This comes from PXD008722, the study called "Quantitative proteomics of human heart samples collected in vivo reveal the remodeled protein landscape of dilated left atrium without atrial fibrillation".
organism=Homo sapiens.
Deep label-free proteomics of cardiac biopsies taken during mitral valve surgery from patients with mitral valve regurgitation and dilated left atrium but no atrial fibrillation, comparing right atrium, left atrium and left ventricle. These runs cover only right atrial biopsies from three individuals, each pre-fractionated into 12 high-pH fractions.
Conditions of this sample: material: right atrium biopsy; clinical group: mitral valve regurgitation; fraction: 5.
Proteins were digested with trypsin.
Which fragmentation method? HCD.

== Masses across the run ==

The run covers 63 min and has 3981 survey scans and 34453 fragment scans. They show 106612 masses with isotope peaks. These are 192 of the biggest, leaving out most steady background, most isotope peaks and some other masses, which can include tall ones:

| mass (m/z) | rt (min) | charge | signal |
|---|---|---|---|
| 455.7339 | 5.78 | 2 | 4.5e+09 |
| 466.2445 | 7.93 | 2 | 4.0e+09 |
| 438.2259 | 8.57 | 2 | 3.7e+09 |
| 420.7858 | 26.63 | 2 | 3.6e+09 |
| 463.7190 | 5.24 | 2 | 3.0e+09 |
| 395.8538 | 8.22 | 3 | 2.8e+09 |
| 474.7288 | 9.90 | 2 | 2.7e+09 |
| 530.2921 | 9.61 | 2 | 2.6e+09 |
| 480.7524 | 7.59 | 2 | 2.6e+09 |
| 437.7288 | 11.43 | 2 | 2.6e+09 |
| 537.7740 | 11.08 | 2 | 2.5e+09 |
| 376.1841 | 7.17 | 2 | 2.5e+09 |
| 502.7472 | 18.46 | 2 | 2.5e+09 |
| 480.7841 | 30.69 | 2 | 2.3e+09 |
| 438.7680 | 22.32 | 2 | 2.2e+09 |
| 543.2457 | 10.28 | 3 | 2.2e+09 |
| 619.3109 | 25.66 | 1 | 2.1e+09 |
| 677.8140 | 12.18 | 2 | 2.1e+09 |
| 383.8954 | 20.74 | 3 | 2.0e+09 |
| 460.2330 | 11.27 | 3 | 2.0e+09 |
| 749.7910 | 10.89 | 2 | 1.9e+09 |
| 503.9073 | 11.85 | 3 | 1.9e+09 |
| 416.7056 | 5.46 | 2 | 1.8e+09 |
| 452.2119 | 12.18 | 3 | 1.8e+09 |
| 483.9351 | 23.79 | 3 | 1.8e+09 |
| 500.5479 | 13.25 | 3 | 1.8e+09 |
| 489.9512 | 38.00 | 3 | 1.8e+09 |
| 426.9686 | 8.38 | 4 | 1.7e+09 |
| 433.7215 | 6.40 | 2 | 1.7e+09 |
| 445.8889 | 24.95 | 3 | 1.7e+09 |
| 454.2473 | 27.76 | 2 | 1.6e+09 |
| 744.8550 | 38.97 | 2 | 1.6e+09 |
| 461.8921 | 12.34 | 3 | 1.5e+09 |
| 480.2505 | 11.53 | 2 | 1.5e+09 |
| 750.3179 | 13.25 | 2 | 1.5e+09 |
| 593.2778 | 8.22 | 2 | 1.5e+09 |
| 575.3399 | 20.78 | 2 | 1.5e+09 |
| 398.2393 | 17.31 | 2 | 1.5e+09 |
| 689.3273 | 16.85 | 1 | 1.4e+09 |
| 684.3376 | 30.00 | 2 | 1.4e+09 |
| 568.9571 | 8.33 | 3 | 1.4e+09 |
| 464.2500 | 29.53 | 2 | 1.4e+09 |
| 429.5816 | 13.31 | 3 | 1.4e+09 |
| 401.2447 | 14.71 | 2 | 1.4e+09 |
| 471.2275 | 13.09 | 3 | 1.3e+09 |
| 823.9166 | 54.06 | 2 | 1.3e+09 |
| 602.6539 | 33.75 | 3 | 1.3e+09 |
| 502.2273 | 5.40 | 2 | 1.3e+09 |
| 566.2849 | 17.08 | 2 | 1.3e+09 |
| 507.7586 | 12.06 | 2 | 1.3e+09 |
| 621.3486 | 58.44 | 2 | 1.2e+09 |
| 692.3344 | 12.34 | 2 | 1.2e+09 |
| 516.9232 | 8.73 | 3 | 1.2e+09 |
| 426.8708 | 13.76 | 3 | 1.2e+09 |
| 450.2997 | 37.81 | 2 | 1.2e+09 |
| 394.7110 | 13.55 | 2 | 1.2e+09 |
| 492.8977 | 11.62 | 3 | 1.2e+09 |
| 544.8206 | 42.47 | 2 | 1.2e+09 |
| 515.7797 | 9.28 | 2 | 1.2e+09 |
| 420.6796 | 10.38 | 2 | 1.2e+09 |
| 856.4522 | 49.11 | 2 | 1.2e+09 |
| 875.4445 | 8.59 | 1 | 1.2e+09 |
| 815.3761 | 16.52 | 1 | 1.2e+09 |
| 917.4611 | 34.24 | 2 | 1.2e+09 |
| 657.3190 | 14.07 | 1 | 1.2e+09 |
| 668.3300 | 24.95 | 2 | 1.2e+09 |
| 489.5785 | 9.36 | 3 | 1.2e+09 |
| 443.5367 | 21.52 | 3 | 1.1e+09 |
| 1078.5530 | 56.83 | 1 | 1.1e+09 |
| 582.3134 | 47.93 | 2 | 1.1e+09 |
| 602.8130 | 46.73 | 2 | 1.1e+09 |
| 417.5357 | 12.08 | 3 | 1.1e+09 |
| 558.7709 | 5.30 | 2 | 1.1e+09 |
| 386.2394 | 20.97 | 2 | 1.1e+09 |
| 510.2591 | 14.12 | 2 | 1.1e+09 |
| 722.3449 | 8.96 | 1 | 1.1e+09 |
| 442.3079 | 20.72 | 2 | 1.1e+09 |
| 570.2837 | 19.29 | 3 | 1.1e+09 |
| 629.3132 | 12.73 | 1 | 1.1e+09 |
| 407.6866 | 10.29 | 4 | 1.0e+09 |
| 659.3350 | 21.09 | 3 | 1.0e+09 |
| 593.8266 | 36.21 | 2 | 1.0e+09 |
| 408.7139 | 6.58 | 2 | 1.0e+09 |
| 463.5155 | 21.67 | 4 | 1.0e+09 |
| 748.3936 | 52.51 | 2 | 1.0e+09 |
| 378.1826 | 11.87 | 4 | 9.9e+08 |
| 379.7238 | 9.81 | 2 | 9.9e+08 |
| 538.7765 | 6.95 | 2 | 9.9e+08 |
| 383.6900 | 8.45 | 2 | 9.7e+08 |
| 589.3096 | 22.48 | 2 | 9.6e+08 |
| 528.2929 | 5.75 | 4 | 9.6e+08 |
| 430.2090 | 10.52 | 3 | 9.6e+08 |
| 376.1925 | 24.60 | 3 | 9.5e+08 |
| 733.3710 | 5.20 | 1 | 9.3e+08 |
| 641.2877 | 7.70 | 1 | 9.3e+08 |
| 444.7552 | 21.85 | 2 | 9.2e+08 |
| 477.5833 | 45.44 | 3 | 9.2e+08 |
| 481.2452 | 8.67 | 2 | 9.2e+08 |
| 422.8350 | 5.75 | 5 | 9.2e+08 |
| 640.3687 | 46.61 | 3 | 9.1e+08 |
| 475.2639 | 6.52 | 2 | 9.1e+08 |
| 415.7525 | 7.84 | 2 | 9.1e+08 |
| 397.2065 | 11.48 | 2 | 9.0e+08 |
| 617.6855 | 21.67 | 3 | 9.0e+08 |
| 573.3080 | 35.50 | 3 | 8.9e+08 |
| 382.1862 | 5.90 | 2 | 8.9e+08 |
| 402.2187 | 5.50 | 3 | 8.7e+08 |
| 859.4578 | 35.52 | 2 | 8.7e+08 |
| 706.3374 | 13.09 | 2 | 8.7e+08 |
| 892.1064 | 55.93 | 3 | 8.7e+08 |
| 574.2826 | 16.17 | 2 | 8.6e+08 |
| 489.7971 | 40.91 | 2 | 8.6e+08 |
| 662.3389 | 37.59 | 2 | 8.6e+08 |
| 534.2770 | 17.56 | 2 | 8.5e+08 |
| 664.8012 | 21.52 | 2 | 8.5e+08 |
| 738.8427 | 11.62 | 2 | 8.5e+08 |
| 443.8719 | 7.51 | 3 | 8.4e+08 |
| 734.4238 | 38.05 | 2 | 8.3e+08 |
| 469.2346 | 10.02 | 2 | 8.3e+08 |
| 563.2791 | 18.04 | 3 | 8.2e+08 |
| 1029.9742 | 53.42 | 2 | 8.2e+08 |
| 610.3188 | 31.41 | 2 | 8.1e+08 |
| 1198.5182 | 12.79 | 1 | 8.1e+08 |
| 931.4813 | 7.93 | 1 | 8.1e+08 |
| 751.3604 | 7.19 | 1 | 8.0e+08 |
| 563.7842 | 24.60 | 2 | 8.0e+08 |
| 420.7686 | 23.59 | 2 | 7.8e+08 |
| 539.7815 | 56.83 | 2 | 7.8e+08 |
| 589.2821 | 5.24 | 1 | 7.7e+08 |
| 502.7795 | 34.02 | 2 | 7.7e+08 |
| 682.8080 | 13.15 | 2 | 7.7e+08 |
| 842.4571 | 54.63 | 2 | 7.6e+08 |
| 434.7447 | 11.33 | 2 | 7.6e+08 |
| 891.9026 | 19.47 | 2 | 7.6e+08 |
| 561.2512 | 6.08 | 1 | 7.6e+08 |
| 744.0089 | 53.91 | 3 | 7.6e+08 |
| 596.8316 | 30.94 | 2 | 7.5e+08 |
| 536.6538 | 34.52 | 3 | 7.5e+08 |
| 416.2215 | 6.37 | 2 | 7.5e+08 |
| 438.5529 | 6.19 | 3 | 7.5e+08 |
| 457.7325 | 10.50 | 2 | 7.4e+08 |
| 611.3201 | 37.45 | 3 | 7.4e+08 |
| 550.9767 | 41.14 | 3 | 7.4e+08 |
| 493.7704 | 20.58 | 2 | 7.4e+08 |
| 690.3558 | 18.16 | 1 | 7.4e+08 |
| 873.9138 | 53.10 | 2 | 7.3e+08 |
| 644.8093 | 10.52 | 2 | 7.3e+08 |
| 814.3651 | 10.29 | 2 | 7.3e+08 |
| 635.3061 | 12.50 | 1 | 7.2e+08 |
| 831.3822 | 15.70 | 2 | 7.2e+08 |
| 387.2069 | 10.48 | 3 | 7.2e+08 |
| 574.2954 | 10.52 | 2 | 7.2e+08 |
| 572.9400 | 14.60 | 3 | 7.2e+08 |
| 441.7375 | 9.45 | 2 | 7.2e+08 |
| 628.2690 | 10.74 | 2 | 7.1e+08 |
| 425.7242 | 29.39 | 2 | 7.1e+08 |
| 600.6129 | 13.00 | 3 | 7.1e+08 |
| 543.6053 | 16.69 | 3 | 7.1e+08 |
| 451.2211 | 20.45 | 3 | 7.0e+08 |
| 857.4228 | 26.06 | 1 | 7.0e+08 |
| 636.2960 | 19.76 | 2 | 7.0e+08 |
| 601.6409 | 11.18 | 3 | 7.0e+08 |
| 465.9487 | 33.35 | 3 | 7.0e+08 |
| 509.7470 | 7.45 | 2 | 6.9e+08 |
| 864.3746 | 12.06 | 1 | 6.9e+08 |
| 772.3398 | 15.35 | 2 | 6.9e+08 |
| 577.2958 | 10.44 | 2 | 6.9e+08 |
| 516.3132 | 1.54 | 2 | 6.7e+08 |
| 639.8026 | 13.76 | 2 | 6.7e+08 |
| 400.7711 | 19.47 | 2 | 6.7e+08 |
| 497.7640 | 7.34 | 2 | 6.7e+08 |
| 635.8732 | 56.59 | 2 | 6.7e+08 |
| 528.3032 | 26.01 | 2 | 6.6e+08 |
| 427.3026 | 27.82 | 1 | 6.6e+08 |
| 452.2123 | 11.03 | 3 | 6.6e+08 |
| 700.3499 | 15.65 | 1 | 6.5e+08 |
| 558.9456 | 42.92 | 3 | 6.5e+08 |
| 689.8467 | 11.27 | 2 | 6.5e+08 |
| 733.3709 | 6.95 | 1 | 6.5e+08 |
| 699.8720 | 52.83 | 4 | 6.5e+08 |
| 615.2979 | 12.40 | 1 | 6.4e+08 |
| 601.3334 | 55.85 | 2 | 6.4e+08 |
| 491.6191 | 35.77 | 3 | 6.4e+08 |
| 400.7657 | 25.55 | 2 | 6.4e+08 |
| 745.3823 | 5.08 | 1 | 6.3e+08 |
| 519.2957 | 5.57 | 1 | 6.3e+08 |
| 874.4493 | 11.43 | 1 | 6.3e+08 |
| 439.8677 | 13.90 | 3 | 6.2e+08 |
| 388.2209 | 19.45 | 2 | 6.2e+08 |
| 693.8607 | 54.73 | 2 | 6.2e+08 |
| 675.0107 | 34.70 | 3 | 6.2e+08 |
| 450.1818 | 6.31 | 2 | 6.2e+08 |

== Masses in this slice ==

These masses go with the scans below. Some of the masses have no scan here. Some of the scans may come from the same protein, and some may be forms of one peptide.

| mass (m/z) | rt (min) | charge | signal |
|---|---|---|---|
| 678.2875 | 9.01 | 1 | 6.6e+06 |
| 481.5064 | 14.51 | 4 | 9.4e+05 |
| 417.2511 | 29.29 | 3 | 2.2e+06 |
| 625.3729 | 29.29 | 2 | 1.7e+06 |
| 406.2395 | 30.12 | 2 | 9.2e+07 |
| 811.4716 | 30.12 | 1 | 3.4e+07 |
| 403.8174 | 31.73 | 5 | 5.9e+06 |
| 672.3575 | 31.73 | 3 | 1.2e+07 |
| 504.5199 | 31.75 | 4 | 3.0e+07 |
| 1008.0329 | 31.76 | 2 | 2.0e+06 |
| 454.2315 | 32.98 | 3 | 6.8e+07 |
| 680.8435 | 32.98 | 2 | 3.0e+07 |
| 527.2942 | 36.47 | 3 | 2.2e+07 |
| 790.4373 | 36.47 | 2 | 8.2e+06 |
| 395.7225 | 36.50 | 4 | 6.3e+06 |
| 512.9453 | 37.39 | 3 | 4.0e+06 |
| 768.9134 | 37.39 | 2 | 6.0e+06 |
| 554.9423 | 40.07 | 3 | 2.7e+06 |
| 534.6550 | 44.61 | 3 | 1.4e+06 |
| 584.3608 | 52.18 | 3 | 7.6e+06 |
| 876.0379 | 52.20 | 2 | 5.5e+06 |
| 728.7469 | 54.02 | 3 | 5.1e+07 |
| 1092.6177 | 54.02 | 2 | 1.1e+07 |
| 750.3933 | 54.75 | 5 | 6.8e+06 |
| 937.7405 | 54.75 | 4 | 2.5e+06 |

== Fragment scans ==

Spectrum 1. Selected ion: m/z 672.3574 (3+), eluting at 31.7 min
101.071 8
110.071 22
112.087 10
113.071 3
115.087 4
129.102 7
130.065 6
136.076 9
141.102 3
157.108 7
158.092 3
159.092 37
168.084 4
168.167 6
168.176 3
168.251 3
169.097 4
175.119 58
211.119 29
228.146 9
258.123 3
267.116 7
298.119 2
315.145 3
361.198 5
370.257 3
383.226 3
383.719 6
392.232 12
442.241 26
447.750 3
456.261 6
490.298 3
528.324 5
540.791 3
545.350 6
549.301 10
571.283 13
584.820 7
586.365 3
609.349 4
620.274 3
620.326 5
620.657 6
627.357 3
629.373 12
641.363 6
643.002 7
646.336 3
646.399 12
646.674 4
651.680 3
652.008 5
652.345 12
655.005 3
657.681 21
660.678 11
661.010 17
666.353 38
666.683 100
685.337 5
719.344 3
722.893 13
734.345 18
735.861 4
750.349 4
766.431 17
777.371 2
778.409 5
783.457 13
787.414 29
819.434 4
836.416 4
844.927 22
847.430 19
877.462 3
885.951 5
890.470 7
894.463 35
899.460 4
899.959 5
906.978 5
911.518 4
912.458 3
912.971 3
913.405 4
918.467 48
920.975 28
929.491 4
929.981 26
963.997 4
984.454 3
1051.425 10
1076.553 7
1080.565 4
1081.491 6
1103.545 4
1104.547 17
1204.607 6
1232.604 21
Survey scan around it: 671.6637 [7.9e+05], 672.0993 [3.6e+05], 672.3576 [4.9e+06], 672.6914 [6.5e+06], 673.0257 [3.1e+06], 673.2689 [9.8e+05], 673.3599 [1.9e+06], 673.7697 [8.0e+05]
Peptide call: ARVDEYLAWQHTTLRR (0.99)
Annotated peaks: 175.12: y1; 545.35: y4; 646.40: y5; 783.46: y6; 392.23: y6(2+); 911.52: y7; 456.26: y7(2+); 549.30: y8(2+); 584.82: y9(2+); 641.36: y10(2+); 722.89: y11(2+); 787.41: y12(2+); 844.93: y13(2+); 894.46: y14(2+); 228.15: b2; 442.24: b4; 571.28: b5; 734.35: b6; 847.43: b7; 918.47: b8; 1104.55: b9; 1232.60: b10; 685.34: b11(2+); 735.86: b12(2+); 920.98: b15(2+); 157.11: y1-H2O; 158.09: y1-NH3; 528.32: y4-NH3; 629.37: y5-NH3; 766.43: y6-NH3; 383.23: y6-H2O(2+); 383.72: y6-NH3(2+); 447.75: y7-NH3(2+); 1080.57: y8-NH3; 540.79: y8-NH3(2+); 778.41: y12-H2O(2+); 836.42: y13-NH3(2+); 885.95: y14-NH3(2+); 964.00: y15-NH3(2+); 211.12: b2-NH3; 777.37: b13-H2O(2+); 912.46: b15-NH3(2+); 819.43: a7; 890.47: a8; 1076.55: a9; 1204.61: a10; 666.35: p-H2O(3+); 666.68: p-NH3(3+); 258.12: internal AW; 315.15: internal WQ; 101.07: immonium Q; 110.07: immonium H; 112.09: immonium R-NH3; 136.08: immonium Y; 159.09: immonium W

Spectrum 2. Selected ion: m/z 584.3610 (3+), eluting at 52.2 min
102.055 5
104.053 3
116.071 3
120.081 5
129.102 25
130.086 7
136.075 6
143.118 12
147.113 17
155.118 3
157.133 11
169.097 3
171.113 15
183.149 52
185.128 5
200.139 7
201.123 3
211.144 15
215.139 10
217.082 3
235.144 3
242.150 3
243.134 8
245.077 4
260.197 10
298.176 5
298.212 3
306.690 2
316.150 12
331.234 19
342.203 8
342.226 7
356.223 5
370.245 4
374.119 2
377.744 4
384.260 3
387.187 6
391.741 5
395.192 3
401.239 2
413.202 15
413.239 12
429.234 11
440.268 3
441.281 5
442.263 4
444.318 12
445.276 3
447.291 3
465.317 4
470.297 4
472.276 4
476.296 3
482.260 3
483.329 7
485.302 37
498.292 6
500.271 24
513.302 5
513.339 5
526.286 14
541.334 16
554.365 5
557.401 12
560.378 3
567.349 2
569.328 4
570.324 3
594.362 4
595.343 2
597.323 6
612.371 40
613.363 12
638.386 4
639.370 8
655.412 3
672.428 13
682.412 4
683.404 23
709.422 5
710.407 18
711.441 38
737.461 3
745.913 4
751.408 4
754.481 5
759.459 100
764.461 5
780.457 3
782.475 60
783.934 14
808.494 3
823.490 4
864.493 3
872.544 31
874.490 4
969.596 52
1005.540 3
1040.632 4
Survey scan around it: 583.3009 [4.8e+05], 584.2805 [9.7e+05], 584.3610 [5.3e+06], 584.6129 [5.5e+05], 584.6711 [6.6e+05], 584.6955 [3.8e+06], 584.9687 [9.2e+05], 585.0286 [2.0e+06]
Peptide call: VAAKLEVAPISDIIAIK (0.99)
Annotated peaks: 147.11: y1; 260.20: y2; 331.23: y3; 444.32: y4; 557.40: y5; 672.43: y6; 759.46: y7; 872.54: y8; 969.60: y9; 485.30: y9(2+); 1040.63: y10; 171.11: b2; 242.15: b3; 370.25: b4; 483.33: b5; 612.37: b6; 306.69: b6(2+); 711.44: b7; 356.22: b7(2+); 782.48: b8; 391.74: b8(2+); 440.27: b9(2+); 129.10: y1-H2O; 130.09: y1-NH3; 476.30: y9-H2O(2+); 682.41: y13-H2O(2+); 465.32: b5-H2O; 594.36: b6-H2O; 595.34: b6-NH3; 298.18: b6-NH3(2+); 764.46: b8-H2O; 143.12: a2; 754.48: a8; 157.13: internal IA-CO; 169.10: internal AP; 183.15: internal PI-CO; 185.13: internal IA; 200.14: internal AK; 201.12: internal IS; 211.14: internal PI; 215.14: internal LE-CO; 243.13: internal LE; 298.21: internal IIA; 316.15: internal ISD; 342.20: internal LEV; 384.26: internal AAKL; 413.20: internal PISD; 413.24: internal LEVA; 429.23: internal ISDI; 442.26: internal AKLE; 470.30: internal KLEV; 526.29: internal PISDI; 639.37: internal PISDII; 102.06: immonium E

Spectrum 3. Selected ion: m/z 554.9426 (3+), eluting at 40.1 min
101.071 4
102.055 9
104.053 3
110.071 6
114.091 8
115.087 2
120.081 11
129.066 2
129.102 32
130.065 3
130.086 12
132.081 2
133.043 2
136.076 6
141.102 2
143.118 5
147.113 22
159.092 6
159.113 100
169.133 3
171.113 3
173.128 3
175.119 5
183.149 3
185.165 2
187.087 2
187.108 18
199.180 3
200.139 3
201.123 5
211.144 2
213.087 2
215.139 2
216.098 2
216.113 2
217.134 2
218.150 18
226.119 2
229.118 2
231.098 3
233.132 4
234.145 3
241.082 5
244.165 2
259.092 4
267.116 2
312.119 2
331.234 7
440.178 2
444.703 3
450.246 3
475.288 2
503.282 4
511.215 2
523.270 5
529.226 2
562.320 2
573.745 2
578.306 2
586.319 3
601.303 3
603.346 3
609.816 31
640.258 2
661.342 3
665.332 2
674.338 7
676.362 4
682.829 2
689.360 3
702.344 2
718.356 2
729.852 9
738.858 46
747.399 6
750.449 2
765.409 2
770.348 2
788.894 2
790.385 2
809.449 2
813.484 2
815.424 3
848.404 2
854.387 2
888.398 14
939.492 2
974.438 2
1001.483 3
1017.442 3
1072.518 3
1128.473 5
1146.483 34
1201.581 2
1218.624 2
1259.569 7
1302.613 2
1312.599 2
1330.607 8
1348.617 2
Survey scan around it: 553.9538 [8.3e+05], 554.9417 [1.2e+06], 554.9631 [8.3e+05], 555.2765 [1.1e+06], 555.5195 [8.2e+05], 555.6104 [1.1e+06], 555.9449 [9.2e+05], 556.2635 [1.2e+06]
Peptide call: SVEEPREFWGDIAK (0.99)
Annotated peaks: 147.11: y1; 218.15: y2; 331.23: y3; 503.28: y5; 689.36: y6; 1218.62: y10; 609.82: y10(2+); 674.34: y11(2+); 738.86: y12(2+); 187.11: b2; 129.10: y1-H2O; 130.09: y1-NH3; 200.14: y2-H2O; 201.12: y2-NH3; 601.30: y10-NH3(2+); 665.33: y11-H2O(2+); 729.85: y12-H2O(2+); 159.11: a2; 229.12: internal VE; 231.10: internal EE-CO; 241.08: internal EE-H2O; 259.09: internal EE; 102.06: immonium E; 120.08: immonium F; 159.09: immonium W

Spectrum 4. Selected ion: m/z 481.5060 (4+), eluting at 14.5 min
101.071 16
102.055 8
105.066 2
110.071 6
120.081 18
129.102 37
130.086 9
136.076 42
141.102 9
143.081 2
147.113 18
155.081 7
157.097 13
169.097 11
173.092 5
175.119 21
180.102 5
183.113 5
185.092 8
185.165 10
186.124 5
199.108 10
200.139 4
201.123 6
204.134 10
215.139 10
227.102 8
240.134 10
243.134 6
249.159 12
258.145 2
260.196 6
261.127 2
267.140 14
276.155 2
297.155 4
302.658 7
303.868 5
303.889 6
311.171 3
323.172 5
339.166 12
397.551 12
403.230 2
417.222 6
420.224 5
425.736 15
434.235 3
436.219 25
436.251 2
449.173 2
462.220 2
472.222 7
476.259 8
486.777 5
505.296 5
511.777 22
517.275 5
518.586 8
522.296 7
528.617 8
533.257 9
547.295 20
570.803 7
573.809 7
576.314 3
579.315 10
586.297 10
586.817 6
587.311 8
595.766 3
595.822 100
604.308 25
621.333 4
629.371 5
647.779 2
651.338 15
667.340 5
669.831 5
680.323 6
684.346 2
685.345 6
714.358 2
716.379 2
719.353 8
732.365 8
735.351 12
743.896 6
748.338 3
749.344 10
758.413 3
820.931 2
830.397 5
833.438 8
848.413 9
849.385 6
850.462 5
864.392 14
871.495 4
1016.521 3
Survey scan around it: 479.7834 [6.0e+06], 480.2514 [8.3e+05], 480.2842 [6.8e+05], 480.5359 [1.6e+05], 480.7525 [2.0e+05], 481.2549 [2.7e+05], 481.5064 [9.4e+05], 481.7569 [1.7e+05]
Peptide call: SPPGPPAQPAATPTSPHRR isolated at M+1 (0.98)
Annotated peaks: 175.12: y1; 850.46: y7; 425.74: y7(2+); 476.26: y8(2+); 511.78: y9(2+); 547.30: y10(2+); 595.82: y11(2+); 397.55: y11(3+); 743.90: y14(2+); 528.62: y15(3+); 820.93: y16(2+); 185.09: b2; 339.17: b4; 436.22: b5; 604.31: b7; 732.37: b8; 833.44: y7-NH3; 417.22: y7-NH3(2+); 586.82: y11-H2O(2+); 587.31: y11-NH3(2+); 651.34: y12-NH3(2+); 586.30: b7-H2O; 714.36: b8-H2O; 157.10: a2; 311.17: a4; 576.31: a7; 141.10: internal PA-CO; 143.08: internal AA; 155.08: internal PG; 169.10: internal PA; 173.09: internal AT; 199.11: internal TP; 240.13: internal PAA; 297.16: internal PAQ; 323.17: internal GPPA; 420.22: internal PGPPA; 517.28: internal PPGPPA; 101.07: immonium Q; 110.07: immonium H

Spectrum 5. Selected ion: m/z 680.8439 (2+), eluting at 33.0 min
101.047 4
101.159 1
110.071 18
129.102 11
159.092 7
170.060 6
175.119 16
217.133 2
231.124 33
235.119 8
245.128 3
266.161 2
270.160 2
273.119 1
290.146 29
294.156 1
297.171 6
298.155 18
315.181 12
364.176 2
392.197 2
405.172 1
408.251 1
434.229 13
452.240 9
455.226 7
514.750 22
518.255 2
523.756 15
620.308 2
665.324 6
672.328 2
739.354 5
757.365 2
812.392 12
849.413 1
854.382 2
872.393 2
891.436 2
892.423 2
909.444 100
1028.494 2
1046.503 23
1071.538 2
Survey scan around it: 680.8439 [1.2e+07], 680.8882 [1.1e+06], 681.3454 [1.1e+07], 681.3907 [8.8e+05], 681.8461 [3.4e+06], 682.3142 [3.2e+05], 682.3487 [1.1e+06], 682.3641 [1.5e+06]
Peptide call: WKHPFFLDDR (0.99)
Annotated peaks: 175.12: y1; 290.15: y2; 405.17: y3; 518.26: y4; 665.32: y5; 812.39: y6; 909.44: y7; 455.23: y7(2+); 1046.50: y8; 523.76: y8(2+); 315.18: b2; 452.24: b3; 1071.54: b8; 273.12: y2-NH3; 891.44: y7-H2O; 892.42: y7-NH3; 1028.49: y8-H2O; 514.75: y8-H2O(2+); 297.17: b2-H2O; 298.16: b2-NH3; 434.23: b3-H2O; 672.33: p-NH3(2+); 217.13: internal PF-CO; 235.12: internal HP; 245.13: internal PF; 266.16: internal KH; 392.20: internal PFF; 620.31: internal PFFLD; 110.07: immonium H; 159.09: immonium W

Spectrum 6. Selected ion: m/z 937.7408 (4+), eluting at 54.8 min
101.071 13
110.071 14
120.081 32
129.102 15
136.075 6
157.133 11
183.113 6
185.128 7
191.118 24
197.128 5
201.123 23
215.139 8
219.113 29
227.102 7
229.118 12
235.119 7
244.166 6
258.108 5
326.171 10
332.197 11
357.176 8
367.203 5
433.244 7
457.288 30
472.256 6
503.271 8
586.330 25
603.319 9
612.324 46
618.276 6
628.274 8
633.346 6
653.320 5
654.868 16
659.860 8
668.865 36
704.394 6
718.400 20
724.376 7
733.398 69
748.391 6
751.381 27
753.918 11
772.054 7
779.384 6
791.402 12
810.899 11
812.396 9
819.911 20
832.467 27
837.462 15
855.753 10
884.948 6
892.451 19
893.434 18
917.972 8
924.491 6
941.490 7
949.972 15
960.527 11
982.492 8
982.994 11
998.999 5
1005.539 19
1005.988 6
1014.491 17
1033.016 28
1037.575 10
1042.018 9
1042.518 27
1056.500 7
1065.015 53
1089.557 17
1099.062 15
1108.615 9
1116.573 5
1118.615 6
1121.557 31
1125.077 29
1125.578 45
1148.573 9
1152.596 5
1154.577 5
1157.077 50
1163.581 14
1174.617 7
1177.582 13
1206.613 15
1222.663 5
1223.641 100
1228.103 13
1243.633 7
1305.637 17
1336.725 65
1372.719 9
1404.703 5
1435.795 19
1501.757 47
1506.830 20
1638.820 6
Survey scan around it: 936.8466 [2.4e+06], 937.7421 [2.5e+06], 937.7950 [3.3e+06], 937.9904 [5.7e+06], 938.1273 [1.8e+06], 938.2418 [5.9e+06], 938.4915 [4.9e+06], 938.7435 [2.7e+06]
Peptide call: AFLTGPHISLADLVAITELM(ox)HPVGAGC(cam)QVFEGRPK (0.99)
Annotated peaks: 244.17: y2; 457.29: y4; 586.33: y5; 733.40: y6; 367.20: y6(2+); 832.47: y7; 960.53: y8; 1177.58: y10; 1305.64: y12; 653.32: y12(2+); 1404.70: y13; 1501.76: y14; 751.38: y14(2+); 1638.82: y15; 819.91: y15(2+); 893.43: y16(2+); 949.97: y17(2+); 1014.49: y18(2+); 1065.02: y19(2+); 1121.56: y20(2+); 1157.08: y21(2+); 1206.61: y22(2+); 219.11: b2; 332.20: b3; 433.24: b4; 724.38: b7; 837.46: b8; 924.49: b9; 1037.58: b10; 1108.62: b11; 1223.64: b12; 612.32: b12(2+); 1336.73: b13; 668.87: b13(2+); 1435.80: b14; 718.40: b14(2+); 1506.83: b15; 753.92: b15(2+); 129.10: y1-H2O; 810.90: y15-H2O(2+); 917.97: y17-CH4SO(2+); 982.49: y18-CH4SO(2+); 1005.99: y18-NH3(2+); 1033.02: y19-CH4SO(2+); 1056.50: y19-NH3(2+); 1089.56: y20-CH4SO(2+); 1125.08: y21-CH4SO(2+); 1148.57: y21-NH3(2+); 1174.62: y22-CH4SO(2+); 472.26: b5-H2O; 603.32: b12-H2O(2+); 659.86: b13-H2O(2+); 191.12: a2; 157.13: internal LA-CO; 183.11: internal IS-H2O; 185.13: internal LA; 197.13: internal PV; 201.12: internal IS; 215.14: internal LT; 229.12: internal DL; 235.12: internal PH; 101.07: immonium Q; 110.07: immonium H; 120.08: immonium F; 982.99: y18-CH4SO(2+) 13C; 1125.58: y21-CH4SO(2+) 13C

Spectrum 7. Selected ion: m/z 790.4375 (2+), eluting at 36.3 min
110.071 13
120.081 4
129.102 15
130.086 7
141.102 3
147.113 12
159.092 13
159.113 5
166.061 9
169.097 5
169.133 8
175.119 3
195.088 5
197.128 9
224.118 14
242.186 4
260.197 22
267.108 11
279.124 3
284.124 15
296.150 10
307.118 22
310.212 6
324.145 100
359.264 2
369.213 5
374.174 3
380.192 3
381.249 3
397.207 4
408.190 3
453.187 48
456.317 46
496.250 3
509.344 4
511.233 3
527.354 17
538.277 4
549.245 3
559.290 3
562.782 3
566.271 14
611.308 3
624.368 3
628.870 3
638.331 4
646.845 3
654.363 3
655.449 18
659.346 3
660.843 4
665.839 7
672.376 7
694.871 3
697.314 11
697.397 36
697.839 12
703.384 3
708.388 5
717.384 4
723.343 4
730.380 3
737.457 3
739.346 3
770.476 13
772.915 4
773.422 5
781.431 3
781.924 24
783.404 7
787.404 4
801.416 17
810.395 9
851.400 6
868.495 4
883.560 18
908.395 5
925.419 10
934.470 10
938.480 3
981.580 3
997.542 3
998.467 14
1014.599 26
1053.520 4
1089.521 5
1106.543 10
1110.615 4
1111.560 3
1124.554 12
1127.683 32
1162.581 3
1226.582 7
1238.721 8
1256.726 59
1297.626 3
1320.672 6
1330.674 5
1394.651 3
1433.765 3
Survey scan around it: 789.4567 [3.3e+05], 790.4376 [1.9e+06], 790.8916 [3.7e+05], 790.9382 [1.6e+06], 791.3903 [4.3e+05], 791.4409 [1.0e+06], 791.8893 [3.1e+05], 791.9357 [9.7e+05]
Peptide call: WHELMLDKAPVLK (0.99)
Annotated peaks: 147.11: y1; 260.20: y2; 359.26: y3; 456.32: y4; 527.35: y5; 655.45: y6; 770.48: y7; 883.56: y8; 1014.60: y9; 1127.68: y10; 1256.73: y11; 628.87: y11(2+); 697.40: y12(2+); 324.15: b2; 453.19: b3; 566.27: b4; 697.31: b5; 810.40: b6; 925.42: b7; 1053.52: b8; 1124.55: b9; 562.78: b9(2+); 611.31: b10(2+); 1320.67: b11; 660.84: b11(2+); 1433.77: b12; 717.38: b12(2+); 129.10: y1-H2O; 130.09: y1-NH3; 242.19: y2-H2O; 1238.72: y11-H2O; 1106.54: b9-H2O; 296.15: a2; 538.28: a4; 781.43: p-H2O(2+); 781.92: p-NH3(2+); 141.10: internal AP-CO; 169.10: internal AP; 169.13: internal PV-CO; 197.13: internal PV; 267.11: internal HE; 310.21: internal PVL; 374.17: internal ELM; 380.19: internal HEL; 381.25: internal APVL; 511.23: internal HELM; 110.07: immonium H; 159.09: immonium W

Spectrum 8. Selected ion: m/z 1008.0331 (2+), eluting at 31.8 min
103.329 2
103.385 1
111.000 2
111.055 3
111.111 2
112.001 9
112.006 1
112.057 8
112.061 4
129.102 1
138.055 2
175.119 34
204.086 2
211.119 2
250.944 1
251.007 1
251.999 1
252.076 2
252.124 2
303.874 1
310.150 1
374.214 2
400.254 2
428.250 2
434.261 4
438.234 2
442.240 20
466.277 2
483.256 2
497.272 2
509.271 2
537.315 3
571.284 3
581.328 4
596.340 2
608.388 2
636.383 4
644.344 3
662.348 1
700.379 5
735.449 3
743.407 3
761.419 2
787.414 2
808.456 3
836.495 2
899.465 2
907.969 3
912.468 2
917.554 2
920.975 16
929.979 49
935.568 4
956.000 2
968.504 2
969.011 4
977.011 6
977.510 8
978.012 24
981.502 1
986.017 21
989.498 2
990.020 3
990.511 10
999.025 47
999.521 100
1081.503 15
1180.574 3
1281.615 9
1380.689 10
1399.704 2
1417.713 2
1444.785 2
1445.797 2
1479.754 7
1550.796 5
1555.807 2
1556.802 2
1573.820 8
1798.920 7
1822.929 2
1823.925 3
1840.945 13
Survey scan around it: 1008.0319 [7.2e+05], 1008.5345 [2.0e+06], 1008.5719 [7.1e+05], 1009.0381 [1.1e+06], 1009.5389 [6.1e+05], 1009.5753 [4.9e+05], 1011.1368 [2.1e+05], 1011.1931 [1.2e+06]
Same neutral mass as scan 1, in a different charge state and at about the same time. Recurring here: that scan's b4, b5, b15(2+), y1 and y12(2+).
Peptide call: ARVDEYLAWQHTTLRR (0.60)
Annotated peaks: 175.12: y1; 1444.79: y11; 1573.82: y12; 787.41: y12(2+); 442.24: b4; 571.28: b5; 1840.95: b15; 920.98: b15(2+); 1555.81: y12-H2O; 1556.80: y12-NH3; 211.12: b2-NH3; 1822.93: b15-H2O; 1823.93: b15-NH3; 912.47: b15-NH3(2+); 999.03: p-H2O(2+); 999.52: p-NH3(2+); 1445.80: y11 13C

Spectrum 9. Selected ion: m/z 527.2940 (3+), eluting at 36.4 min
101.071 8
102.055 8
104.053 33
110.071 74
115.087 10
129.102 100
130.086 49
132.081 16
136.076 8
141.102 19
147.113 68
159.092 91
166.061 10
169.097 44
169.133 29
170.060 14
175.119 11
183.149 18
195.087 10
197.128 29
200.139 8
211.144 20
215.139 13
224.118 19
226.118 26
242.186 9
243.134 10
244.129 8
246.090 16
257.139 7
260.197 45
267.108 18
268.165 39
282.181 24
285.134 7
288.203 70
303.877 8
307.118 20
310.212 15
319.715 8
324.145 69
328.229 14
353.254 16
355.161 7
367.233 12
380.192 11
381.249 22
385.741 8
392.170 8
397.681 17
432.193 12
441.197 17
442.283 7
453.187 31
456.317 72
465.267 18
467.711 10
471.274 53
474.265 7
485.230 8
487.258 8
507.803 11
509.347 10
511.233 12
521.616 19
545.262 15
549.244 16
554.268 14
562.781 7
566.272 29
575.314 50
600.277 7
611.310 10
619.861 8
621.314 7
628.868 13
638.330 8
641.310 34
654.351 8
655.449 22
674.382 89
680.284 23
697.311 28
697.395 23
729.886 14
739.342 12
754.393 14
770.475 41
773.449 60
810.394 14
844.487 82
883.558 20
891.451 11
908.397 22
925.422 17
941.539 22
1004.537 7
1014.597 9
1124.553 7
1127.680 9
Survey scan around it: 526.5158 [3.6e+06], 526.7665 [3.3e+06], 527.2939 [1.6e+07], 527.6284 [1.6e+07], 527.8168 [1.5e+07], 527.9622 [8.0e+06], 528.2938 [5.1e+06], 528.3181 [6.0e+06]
Same neutral mass as scan 7, at another charge and at about the same time. The peaks in common include scan 7's y4, y6, y7, y8, y9, y10, y11(2+) and y12(2+).
Peptide call: WHELMLDKAPVLK (0.99)
Annotated peaks: 147.11: y1; 260.20: y2; 456.32: y4; 655.45: y6; 328.23: y6(2+); 770.48: y7; 385.74: y7(2+); 883.56: y8; 442.28: y8(2+); 1014.60: y9; 507.80: y9(2+); 1127.68: y10; 628.87: y11(2+); 697.40: y12(2+); 465.27: y12(3+); 324.15: b2; 453.19: b3; 566.27: b4; 697.31: b5; 810.39: b6; 925.42: b7; 1124.55: b9; 562.78: b9(2+); 611.31: b10(2+); 129.10: y1-H2O; 130.09: y1-NH3; 242.19: y2-H2O; 319.72: y6-NH3(2+); 619.86: y11-H2O(2+); 554.27: b9-NH3(2+); 521.62: p-NH3(3+); 268.17: internal APV; 310.21: internal PVL; 380.19: internal HEL; 381.25: internal APVL; 487.26: internal ELML; 511.23: internal HELM; 102.06: immonium E; 104.05: immonium M; 110.07: immonium H; 159.09: immonium W
Probable co-eluting peptide: MNLASEPQEVLHIGSAHNR/4 at m/z 526.52, with 175.12: y1; 246.09: b2; 641.31: y6; 754.39: y7; 891.45: y8; 1004.54: y9

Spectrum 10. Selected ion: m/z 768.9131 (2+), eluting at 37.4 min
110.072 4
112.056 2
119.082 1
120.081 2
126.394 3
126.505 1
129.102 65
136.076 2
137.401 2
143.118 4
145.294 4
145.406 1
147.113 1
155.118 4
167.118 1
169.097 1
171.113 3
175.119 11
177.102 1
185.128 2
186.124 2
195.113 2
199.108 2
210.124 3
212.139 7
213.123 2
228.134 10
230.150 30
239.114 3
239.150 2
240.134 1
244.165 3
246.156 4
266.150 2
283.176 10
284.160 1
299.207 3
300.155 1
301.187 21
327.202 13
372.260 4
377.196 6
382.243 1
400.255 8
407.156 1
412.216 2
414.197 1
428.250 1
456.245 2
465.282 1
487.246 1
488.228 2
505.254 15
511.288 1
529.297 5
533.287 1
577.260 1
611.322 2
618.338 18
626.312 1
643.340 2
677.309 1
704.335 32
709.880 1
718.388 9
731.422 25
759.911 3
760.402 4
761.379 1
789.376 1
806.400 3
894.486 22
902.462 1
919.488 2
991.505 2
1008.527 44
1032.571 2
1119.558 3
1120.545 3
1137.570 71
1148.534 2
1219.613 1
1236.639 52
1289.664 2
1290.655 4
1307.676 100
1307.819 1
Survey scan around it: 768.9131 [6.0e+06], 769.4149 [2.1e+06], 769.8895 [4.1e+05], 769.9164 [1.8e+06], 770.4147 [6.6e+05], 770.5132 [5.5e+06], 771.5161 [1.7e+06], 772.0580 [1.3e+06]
Peptide call: TKAVENYLIQMAR (0.99)
Annotated peaks: 175.12: y1; 246.16: y2; 377.20: y3; 505.25: y4; 618.34: y5; 731.42: y6; 894.49: y7; 1008.53: y8; 1137.57: y9; 1236.64: y10; 1307.68: y11; 718.39: y12(2+); 230.15: b2; 301.19: b3; 400.26: b4; 529.30: b5; 643.34: b6; 806.40: b7; 919.49: b8; 1032.57: b9; 487.25: y4-H2O; 488.23: y4-NH3; 991.51: y8-NH3; 1119.56: y9-H2O; 1120.55: y9-NH3; 1219.61: y10-NH3; 1289.66: y11-H2O; 1290.66: y11-NH3; 709.88: y12-NH3(2+); 212.14: b2-H2O; 213.12: b2-NH3; 283.18: b3-H2O; 284.16: b3-NH3; 382.24: b4-H2O; 511.29: b5-H2O; 626.31: b6-NH3; 789.38: b7-NH3; 902.46: b8-NH3; 372.26: a4; 759.91: p-H2O(2+); 760.40: p-NH3(2+); 143.12: internal AV-CO; 171.11: internal AV; 299.21: internal KAV; 300.16: internal AVE; 407.16: internal ENY; 414.20: internal AVEN; 428.25: internal KAVE; 136.08: immonium Y

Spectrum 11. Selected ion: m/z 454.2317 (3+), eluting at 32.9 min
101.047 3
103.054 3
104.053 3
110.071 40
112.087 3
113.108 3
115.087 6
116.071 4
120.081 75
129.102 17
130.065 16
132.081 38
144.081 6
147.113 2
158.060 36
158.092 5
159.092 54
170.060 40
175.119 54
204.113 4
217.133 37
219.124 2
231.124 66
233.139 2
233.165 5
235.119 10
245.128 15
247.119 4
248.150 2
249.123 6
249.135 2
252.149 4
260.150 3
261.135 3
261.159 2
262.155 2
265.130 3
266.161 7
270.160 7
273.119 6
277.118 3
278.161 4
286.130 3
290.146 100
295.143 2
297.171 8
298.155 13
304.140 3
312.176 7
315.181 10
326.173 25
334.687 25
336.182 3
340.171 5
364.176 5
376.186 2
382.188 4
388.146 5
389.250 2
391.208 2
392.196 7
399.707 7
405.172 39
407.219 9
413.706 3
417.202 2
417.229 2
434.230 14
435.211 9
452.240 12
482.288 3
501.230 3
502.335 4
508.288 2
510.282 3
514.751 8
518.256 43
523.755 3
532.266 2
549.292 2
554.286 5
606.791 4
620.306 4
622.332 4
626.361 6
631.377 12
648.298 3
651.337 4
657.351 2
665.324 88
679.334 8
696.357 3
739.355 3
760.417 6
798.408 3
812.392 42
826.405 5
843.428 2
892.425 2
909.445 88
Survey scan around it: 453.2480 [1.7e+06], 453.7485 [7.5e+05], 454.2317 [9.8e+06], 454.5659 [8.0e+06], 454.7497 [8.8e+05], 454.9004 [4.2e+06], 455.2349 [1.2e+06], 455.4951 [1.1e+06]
Same neutral mass as scan 5, at another charge and at about the same time. Recurring here: scan 5's y1, y2, y3, y4, y5, y6, y7 and y8(2+).
Peptide call: WKHPFFLDDR (0.99)
Annotated peaks: 175.12: y1; 290.15: y2; 405.17: y3; 518.26: y4; 665.32: y5; 812.39: y6; 909.45: y7; 523.76: y8(2+); 315.18: b2; 158.09: b2(2+); 452.24: b3; 549.29: b4; 696.36: b5; 843.43: b6; 273.12: y2-NH3; 388.15: y3-NH3; 501.23: y4-NH3; 648.30: y5-NH3; 892.43: y7-NH3; 514.75: y8-H2O(2+); 297.17: b2-H2O; 298.16: b2-NH3; 434.23: b3-H2O; 435.21: b3-NH3; 532.27: b4-NH3; 679.33: b5-NH3; 340.17: b5-NH3(2+); 826.41: b6-NH3; 413.71: b6-NH3(2+); 217.13: internal PF-CO; 233.17: internal FL-CO; 235.12: internal HP; 245.13: internal PF; 261.16: internal FL; 266.16: internal KH; 295.14: internal FF; 376.19: internal FLD; 382.19: internal HPF; 392.20: internal PFF; 510.28: internal KHPF; 620.31: internal PFFLD; 110.07: immonium H; 112.09: immonium R-NH3; 120.08: immonium F; 159.09: immonium W

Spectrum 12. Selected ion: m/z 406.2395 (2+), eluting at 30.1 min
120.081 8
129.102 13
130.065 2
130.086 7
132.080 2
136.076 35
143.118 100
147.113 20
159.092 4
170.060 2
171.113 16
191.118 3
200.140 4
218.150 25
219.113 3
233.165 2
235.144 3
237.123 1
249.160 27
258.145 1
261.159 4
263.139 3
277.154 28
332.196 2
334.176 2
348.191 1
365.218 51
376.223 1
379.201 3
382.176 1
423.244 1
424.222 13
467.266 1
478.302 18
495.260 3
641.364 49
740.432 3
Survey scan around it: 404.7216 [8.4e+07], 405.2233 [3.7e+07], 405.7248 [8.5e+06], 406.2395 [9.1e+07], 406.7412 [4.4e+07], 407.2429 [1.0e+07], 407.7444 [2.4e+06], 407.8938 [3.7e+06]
Peptide call: AVYIFAK (0.99)
Annotated peaks: 147.11: y1; 218.15: y2; 365.22: y3; 478.30: y4; 641.36: y5; 740.43: y6; 171.11: b2; 334.18: b3; 129.10: y1-H2O; 130.09: y1-NH3; 200.14: y2-H2O; 348.19: y3-NH3; 143.12: a2; 191.12: internal FA-CO; 219.11: internal FA; 233.17: internal IF-CO; 235.14: internal VY-CO; 249.16: internal YI-CO; 261.16: internal IF; 263.14: internal VY; 277.15: internal YI; 332.20: internal IFA; 376.22: internal VYI; 424.22: internal YIF; 495.26: internal YIFA; 120.08: immonium F; 136.08: immonium Y

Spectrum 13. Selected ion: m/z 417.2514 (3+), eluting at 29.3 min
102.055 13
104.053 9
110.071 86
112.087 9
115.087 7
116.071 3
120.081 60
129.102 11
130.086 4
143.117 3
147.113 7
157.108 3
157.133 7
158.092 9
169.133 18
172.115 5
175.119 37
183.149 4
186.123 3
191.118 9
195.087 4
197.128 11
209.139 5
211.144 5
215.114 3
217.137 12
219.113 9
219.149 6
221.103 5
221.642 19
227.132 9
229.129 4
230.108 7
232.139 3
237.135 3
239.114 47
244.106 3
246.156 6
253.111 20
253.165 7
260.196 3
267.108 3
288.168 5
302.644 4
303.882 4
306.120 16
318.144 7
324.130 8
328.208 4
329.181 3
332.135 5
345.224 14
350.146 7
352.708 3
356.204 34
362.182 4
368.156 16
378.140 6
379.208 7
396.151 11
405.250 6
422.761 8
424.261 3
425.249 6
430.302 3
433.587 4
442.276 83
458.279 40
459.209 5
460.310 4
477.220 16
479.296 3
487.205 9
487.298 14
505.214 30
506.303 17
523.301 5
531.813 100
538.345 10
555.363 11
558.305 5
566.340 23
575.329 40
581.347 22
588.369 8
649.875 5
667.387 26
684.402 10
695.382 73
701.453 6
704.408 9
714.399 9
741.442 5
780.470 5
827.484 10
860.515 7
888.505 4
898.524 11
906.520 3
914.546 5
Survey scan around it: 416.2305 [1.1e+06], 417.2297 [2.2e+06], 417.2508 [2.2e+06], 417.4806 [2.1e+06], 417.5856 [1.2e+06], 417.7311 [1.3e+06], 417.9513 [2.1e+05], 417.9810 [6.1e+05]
Peptide call: RAGAPLEIPVAR (0.99)
Annotated peaks: 175.12: y1; 246.16: y2; 345.22: y3; 442.28: y4; 221.64: y4(2+); 555.36: y5; 684.40: y6; 356.20: b4; 227.13: b5(2+); 566.34: b6; 695.38: b7; 157.11: y1-H2O; 158.09: y1-NH3; 229.13: y2-NH3; 425.25: y4-NH3; 328.21: a4; 538.35: a6; 667.39: a7; 102.06: immonium E; 112.09: immonium R-NH3
Probable co-eluting peptide: HTEHVFALRPVGFR/4 at m/z 417.23, with 239.11: b2; 368.16: b3; 379.21: y3; 505.21: b4; 575.33: y5

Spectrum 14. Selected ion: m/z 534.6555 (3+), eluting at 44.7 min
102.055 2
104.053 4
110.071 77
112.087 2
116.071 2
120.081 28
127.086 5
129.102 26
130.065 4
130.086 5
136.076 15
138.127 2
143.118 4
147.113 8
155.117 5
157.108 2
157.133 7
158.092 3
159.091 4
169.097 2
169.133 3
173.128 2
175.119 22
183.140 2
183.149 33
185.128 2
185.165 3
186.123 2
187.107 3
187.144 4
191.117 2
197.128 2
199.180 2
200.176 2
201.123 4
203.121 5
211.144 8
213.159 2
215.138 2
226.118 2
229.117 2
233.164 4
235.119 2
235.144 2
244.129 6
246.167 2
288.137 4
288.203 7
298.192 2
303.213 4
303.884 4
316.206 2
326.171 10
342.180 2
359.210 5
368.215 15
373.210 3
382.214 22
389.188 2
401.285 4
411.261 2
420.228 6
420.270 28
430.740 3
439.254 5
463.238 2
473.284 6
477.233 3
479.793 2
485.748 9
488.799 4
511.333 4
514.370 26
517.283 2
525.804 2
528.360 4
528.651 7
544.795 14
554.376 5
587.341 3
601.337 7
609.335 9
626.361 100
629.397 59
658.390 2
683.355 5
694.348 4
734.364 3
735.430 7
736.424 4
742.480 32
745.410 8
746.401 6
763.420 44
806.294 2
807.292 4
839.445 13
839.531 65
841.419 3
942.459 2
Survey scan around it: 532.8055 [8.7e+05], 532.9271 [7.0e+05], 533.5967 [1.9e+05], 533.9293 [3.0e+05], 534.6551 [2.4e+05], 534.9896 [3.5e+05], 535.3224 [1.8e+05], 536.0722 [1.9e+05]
Peptide call: RLLAGDHPIDLLLR (0.99)
Annotated peaks: 175.12: y1; 288.20: y2; 401.29: y3; 514.37: y4; 629.40: y5; 742.48: y6; 839.53: y7; 420.27: y7(2+); 488.80: y8(2+); 511.33: b5; 626.36: b6; 763.42: b7; 382.21: b7(2+); 430.74: b8(2+); 544.80: b10(2+); 601.34: b11(2+); 157.11: y1-H2O; 158.09: y1-NH3; 411.26: y7-H2O(2+); 479.79: y8-H2O(2+); 127.09: b2-NH3(2+); 609.34: b6-NH3; 745.41: b7-H2O; 373.21: b7-H2O(2+); 735.43: a7; 528.65: p-H2O(3+); 157.13: internal LA-CO; 183.15: internal PI-CO; 185.13: internal LA; 201.12: internal ID-CO; 211.14: internal PI; 229.12: internal ID; 235.12: internal HP; 326.17: internal PID; 439.25: internal PIDL; 110.07: immonium H; 112.09: immonium R-NH3

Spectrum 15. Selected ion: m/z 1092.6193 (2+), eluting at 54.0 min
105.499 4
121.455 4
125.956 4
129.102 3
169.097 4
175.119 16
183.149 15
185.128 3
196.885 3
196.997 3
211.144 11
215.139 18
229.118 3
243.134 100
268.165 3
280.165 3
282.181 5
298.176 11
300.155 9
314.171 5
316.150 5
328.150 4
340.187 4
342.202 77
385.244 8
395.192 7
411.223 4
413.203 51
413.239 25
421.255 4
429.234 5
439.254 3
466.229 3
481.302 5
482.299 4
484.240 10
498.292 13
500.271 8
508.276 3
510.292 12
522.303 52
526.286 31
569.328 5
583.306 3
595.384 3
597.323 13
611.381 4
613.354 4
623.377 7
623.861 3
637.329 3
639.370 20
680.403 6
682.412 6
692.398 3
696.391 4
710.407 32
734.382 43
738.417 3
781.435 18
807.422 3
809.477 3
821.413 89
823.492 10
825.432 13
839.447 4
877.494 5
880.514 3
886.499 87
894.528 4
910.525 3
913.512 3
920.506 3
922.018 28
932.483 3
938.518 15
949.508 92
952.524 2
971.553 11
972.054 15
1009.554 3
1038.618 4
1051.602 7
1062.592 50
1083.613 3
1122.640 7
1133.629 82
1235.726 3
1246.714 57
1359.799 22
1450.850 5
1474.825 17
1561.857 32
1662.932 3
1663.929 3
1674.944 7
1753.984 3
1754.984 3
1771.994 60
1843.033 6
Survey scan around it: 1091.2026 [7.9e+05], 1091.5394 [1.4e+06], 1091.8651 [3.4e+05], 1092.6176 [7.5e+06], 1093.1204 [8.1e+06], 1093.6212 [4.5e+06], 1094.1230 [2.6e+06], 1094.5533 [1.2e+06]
Peptide call: LEVAPISDIIAIKSPDTFVR (0.99)
Annotated peaks: 175.12: y1; 421.26: y3; 522.30: y4; 637.33: y5; 734.38: y6; 821.41: y7; 949.51: y8; 1062.59: y9; 1133.63: y10; 1246.71: y11; 623.86: y11(2+); 1359.80: y12; 680.40: y12(2+); 1474.83: y13; 1561.86: y14; 781.44: y14(2+); 1674.94: y15; 1771.99: y16; 886.50: y16(2+); 1843.03: y17; 922.02: y17(2+); 971.55: y18(2+); 243.13: b2; 342.20: b3; 413.24: b4; 510.29: b5; 623.38: b6; 710.41: b7; 825.43: b8; 938.52: b9; 1051.60: b10; 1122.64: b11; 1235.73: b12; 682.41: b13(2+); 1450.85: b14; 1662.93: b16; 932.48: y8-NH3; 1753.98: y16-H2O; 877.49: y16-H2O(2+); 913.51: y17-NH3(2+); 692.40: b7-H2O; 807.42: b8-H2O; 920.51: b9-H2O; 215.14: a2; 385.24: a4; 482.30: a5; 595.38: a6; 910.53: a9; 1083.61: p-H2O(2+); 169.10: internal AP; 183.15: internal PI-CO; 185.13: internal IA; 211.14: internal PI; 229.12: internal EV; 268.17: internal VAP; 280.17: internal PIS-H2O; 282.18: internal API; 298.18: internal PIS; 300.16: internal EVA; 316.15: internal ISD; 413.20: internal PISD; 429.23: internal ISDI; 526.29: internal PISDI; 639.37: internal PISDII; 972.05: y18(2+) 13C; 1663.93: b16 13C; 1754.98: y16-H2O 13C

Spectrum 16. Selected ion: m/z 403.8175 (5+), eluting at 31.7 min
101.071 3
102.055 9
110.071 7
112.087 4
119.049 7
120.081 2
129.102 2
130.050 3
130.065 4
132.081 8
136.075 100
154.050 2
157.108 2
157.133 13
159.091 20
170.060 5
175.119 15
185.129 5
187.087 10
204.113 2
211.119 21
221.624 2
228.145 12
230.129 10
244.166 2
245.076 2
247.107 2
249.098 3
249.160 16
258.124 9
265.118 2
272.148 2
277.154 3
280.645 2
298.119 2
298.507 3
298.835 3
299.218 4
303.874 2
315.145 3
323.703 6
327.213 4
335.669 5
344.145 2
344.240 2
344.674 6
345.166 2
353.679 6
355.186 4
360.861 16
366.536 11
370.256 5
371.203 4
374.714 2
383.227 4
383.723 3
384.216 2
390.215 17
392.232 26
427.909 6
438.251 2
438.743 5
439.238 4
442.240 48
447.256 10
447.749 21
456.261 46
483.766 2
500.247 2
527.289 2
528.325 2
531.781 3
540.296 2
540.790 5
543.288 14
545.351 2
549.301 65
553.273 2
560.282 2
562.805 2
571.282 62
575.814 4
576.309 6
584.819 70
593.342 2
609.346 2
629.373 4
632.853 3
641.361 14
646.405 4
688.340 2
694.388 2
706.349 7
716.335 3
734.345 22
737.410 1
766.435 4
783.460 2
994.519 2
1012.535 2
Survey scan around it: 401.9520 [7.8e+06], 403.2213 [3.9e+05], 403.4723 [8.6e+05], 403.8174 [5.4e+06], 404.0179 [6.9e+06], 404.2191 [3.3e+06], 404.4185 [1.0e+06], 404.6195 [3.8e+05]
Same neutral mass as scan 1, in a different charge state and at about the same time. Shared peaks include that scan's y1, y4, y6, y6(2+), y7(2+), y8(2+), y9(2+) and y10(2+).
Peptide call: ARVDEYLAWQHTTLRR (0.99)
Annotated peaks: 175.12: y1; 545.35: y4; 323.70: y5(2+); 783.46: y6; 392.23: y6(2+); 456.26: y7(2+); 549.30: y8(2+); 366.54: y8(3+); 584.82: y9(2+); 390.22: y9(3+); 641.36: y10(2+); 427.91: y10(3+); 228.15: b2; 327.21: b3; 442.24: b4; 221.62: b4(2+); 571.28: b5; 734.35: b6; 157.11: y1-H2O; 528.33: y4-NH3; 629.37: y5-NH3; 766.44: y6-NH3; 383.23: y6-H2O(2+); 383.72: y6-NH3(2+); 447.26: y7-H2O(2+); 447.75: y7-NH3(2+); 540.30: y8-H2O(2+); 540.79: y8-NH3(2+); 575.81: y9-H2O(2+); 576.31: y9-NH3(2+); 632.85: y10-NH3(2+); 211.12: b2-NH3; 553.27: b5-H2O; 716.34: b6-H2O; 299.22: a3; 543.29: a5; 706.35: a6; 157.13: internal LA-CO; 185.13: internal LA; 230.13: internal AW-CO; 245.08: internal DE; 249.16: internal YL-CO; 258.12: internal AW; 277.15: internal YL; 315.15: internal WQ; 344.15: internal VDE; 371.20: internal RVD; 500.25: internal RVDE; 101.07: immonium Q; 102.06: immonium E; 110.07: immonium H; 112.09: immonium R-NH3; 136.08: immonium Y; 159.09: immonium W

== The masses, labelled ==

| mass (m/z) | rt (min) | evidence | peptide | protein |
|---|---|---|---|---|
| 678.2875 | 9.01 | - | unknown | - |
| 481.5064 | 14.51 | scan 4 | SPPGPPAQPAATPTSPHRR isolated at M+1 | SPEG |
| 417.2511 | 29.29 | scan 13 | RAGAPLEIPVAR | SPEG |
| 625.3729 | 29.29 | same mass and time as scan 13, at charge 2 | RAGAPLEIPVAR | SPEG |
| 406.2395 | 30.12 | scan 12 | AVYIFAK | GSTT1 (or a close relative) |
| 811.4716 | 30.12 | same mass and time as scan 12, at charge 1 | AVYIFAK | GSTT1 (or a close relative) |
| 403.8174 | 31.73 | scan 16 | ARVDEYLAWQHTTLRR | GSTT1 |
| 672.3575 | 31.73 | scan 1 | ARVDEYLAWQHTTLRR | GSTT1 |
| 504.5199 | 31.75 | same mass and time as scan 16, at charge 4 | ARVDEYLAWQHTTLRR | GSTT1 |
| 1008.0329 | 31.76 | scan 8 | ARVDEYLAWQHTTLRR (uncertain) | GSTT1, if the peptide is right |
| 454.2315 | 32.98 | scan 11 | WKHPFFLDDR | ASAH1 |
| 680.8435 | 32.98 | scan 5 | WKHPFFLDDR | ASAH1 |
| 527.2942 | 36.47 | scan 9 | WHELMLDKAPVLK | ASAH1 |
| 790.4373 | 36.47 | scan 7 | WHELMLDKAPVLK | ASAH1 |
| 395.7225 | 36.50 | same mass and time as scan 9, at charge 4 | WHELMLDKAPVLK | ASAH1 |
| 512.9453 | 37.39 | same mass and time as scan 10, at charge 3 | TKAVENYLIQMAR | PDCD5 |
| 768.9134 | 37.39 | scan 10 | TKAVENYLIQMAR | PDCD5 |
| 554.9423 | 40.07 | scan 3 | SVEEPREFWGDIAK | ACSS2 |
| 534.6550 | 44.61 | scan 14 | RLLAGDHPIDLLLR | SPARCL1 |
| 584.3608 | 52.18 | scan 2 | VAAKLEVAPISDIIAIK | ETFA |
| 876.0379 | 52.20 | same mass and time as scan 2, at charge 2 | VAAKLEVAPISDIIAIK | ETFA |
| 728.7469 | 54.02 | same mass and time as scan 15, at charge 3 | LEVAPISDIIAIKSPDTFVR | ETFA |
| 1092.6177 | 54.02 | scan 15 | LEVAPISDIIAIKSPDTFVR | ETFA |
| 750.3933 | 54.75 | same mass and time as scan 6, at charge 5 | AFLTGPHISLADLVAITELM(ox)HPVGAGC(cam)QVFEGRPK | GSTT1 |
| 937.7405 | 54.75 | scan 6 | AFLTGPHISLADLVAITELM(ox)HPVGAGC(cam)QVFEGRPK | GSTT1 |

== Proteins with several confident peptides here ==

- Scans 1, 6, 12 and 16: 3 peptides of Glutathione S-transferase theta-1 (GSTT1, P30711). These scans cover residues 16-22, 93-108 and 156-190 of its 240 residues. 1 of the peptides could also come from a close relative. Scan 8 may belong here too.
- Scans 2 and 15: 2 peptides of Electron transfer flavoprotein subunit alpha, mitochondrial (ETFA, P13804). These scans cover residues 123-146 of its 333 residues.
- Scans 4 and 13: 2 peptides of Striated muscle preferentially expressed protein kinase (SPEG, Q15772). These scans cover residues 320-338 and 2144-2155 of its 3267 residues.
- Scans 5, 7, 9 and 11: 2 peptides of Acid ceramidase (ASAH1, Q13510). These scans cover residues 62-74 and 324-333 of its 395 residues.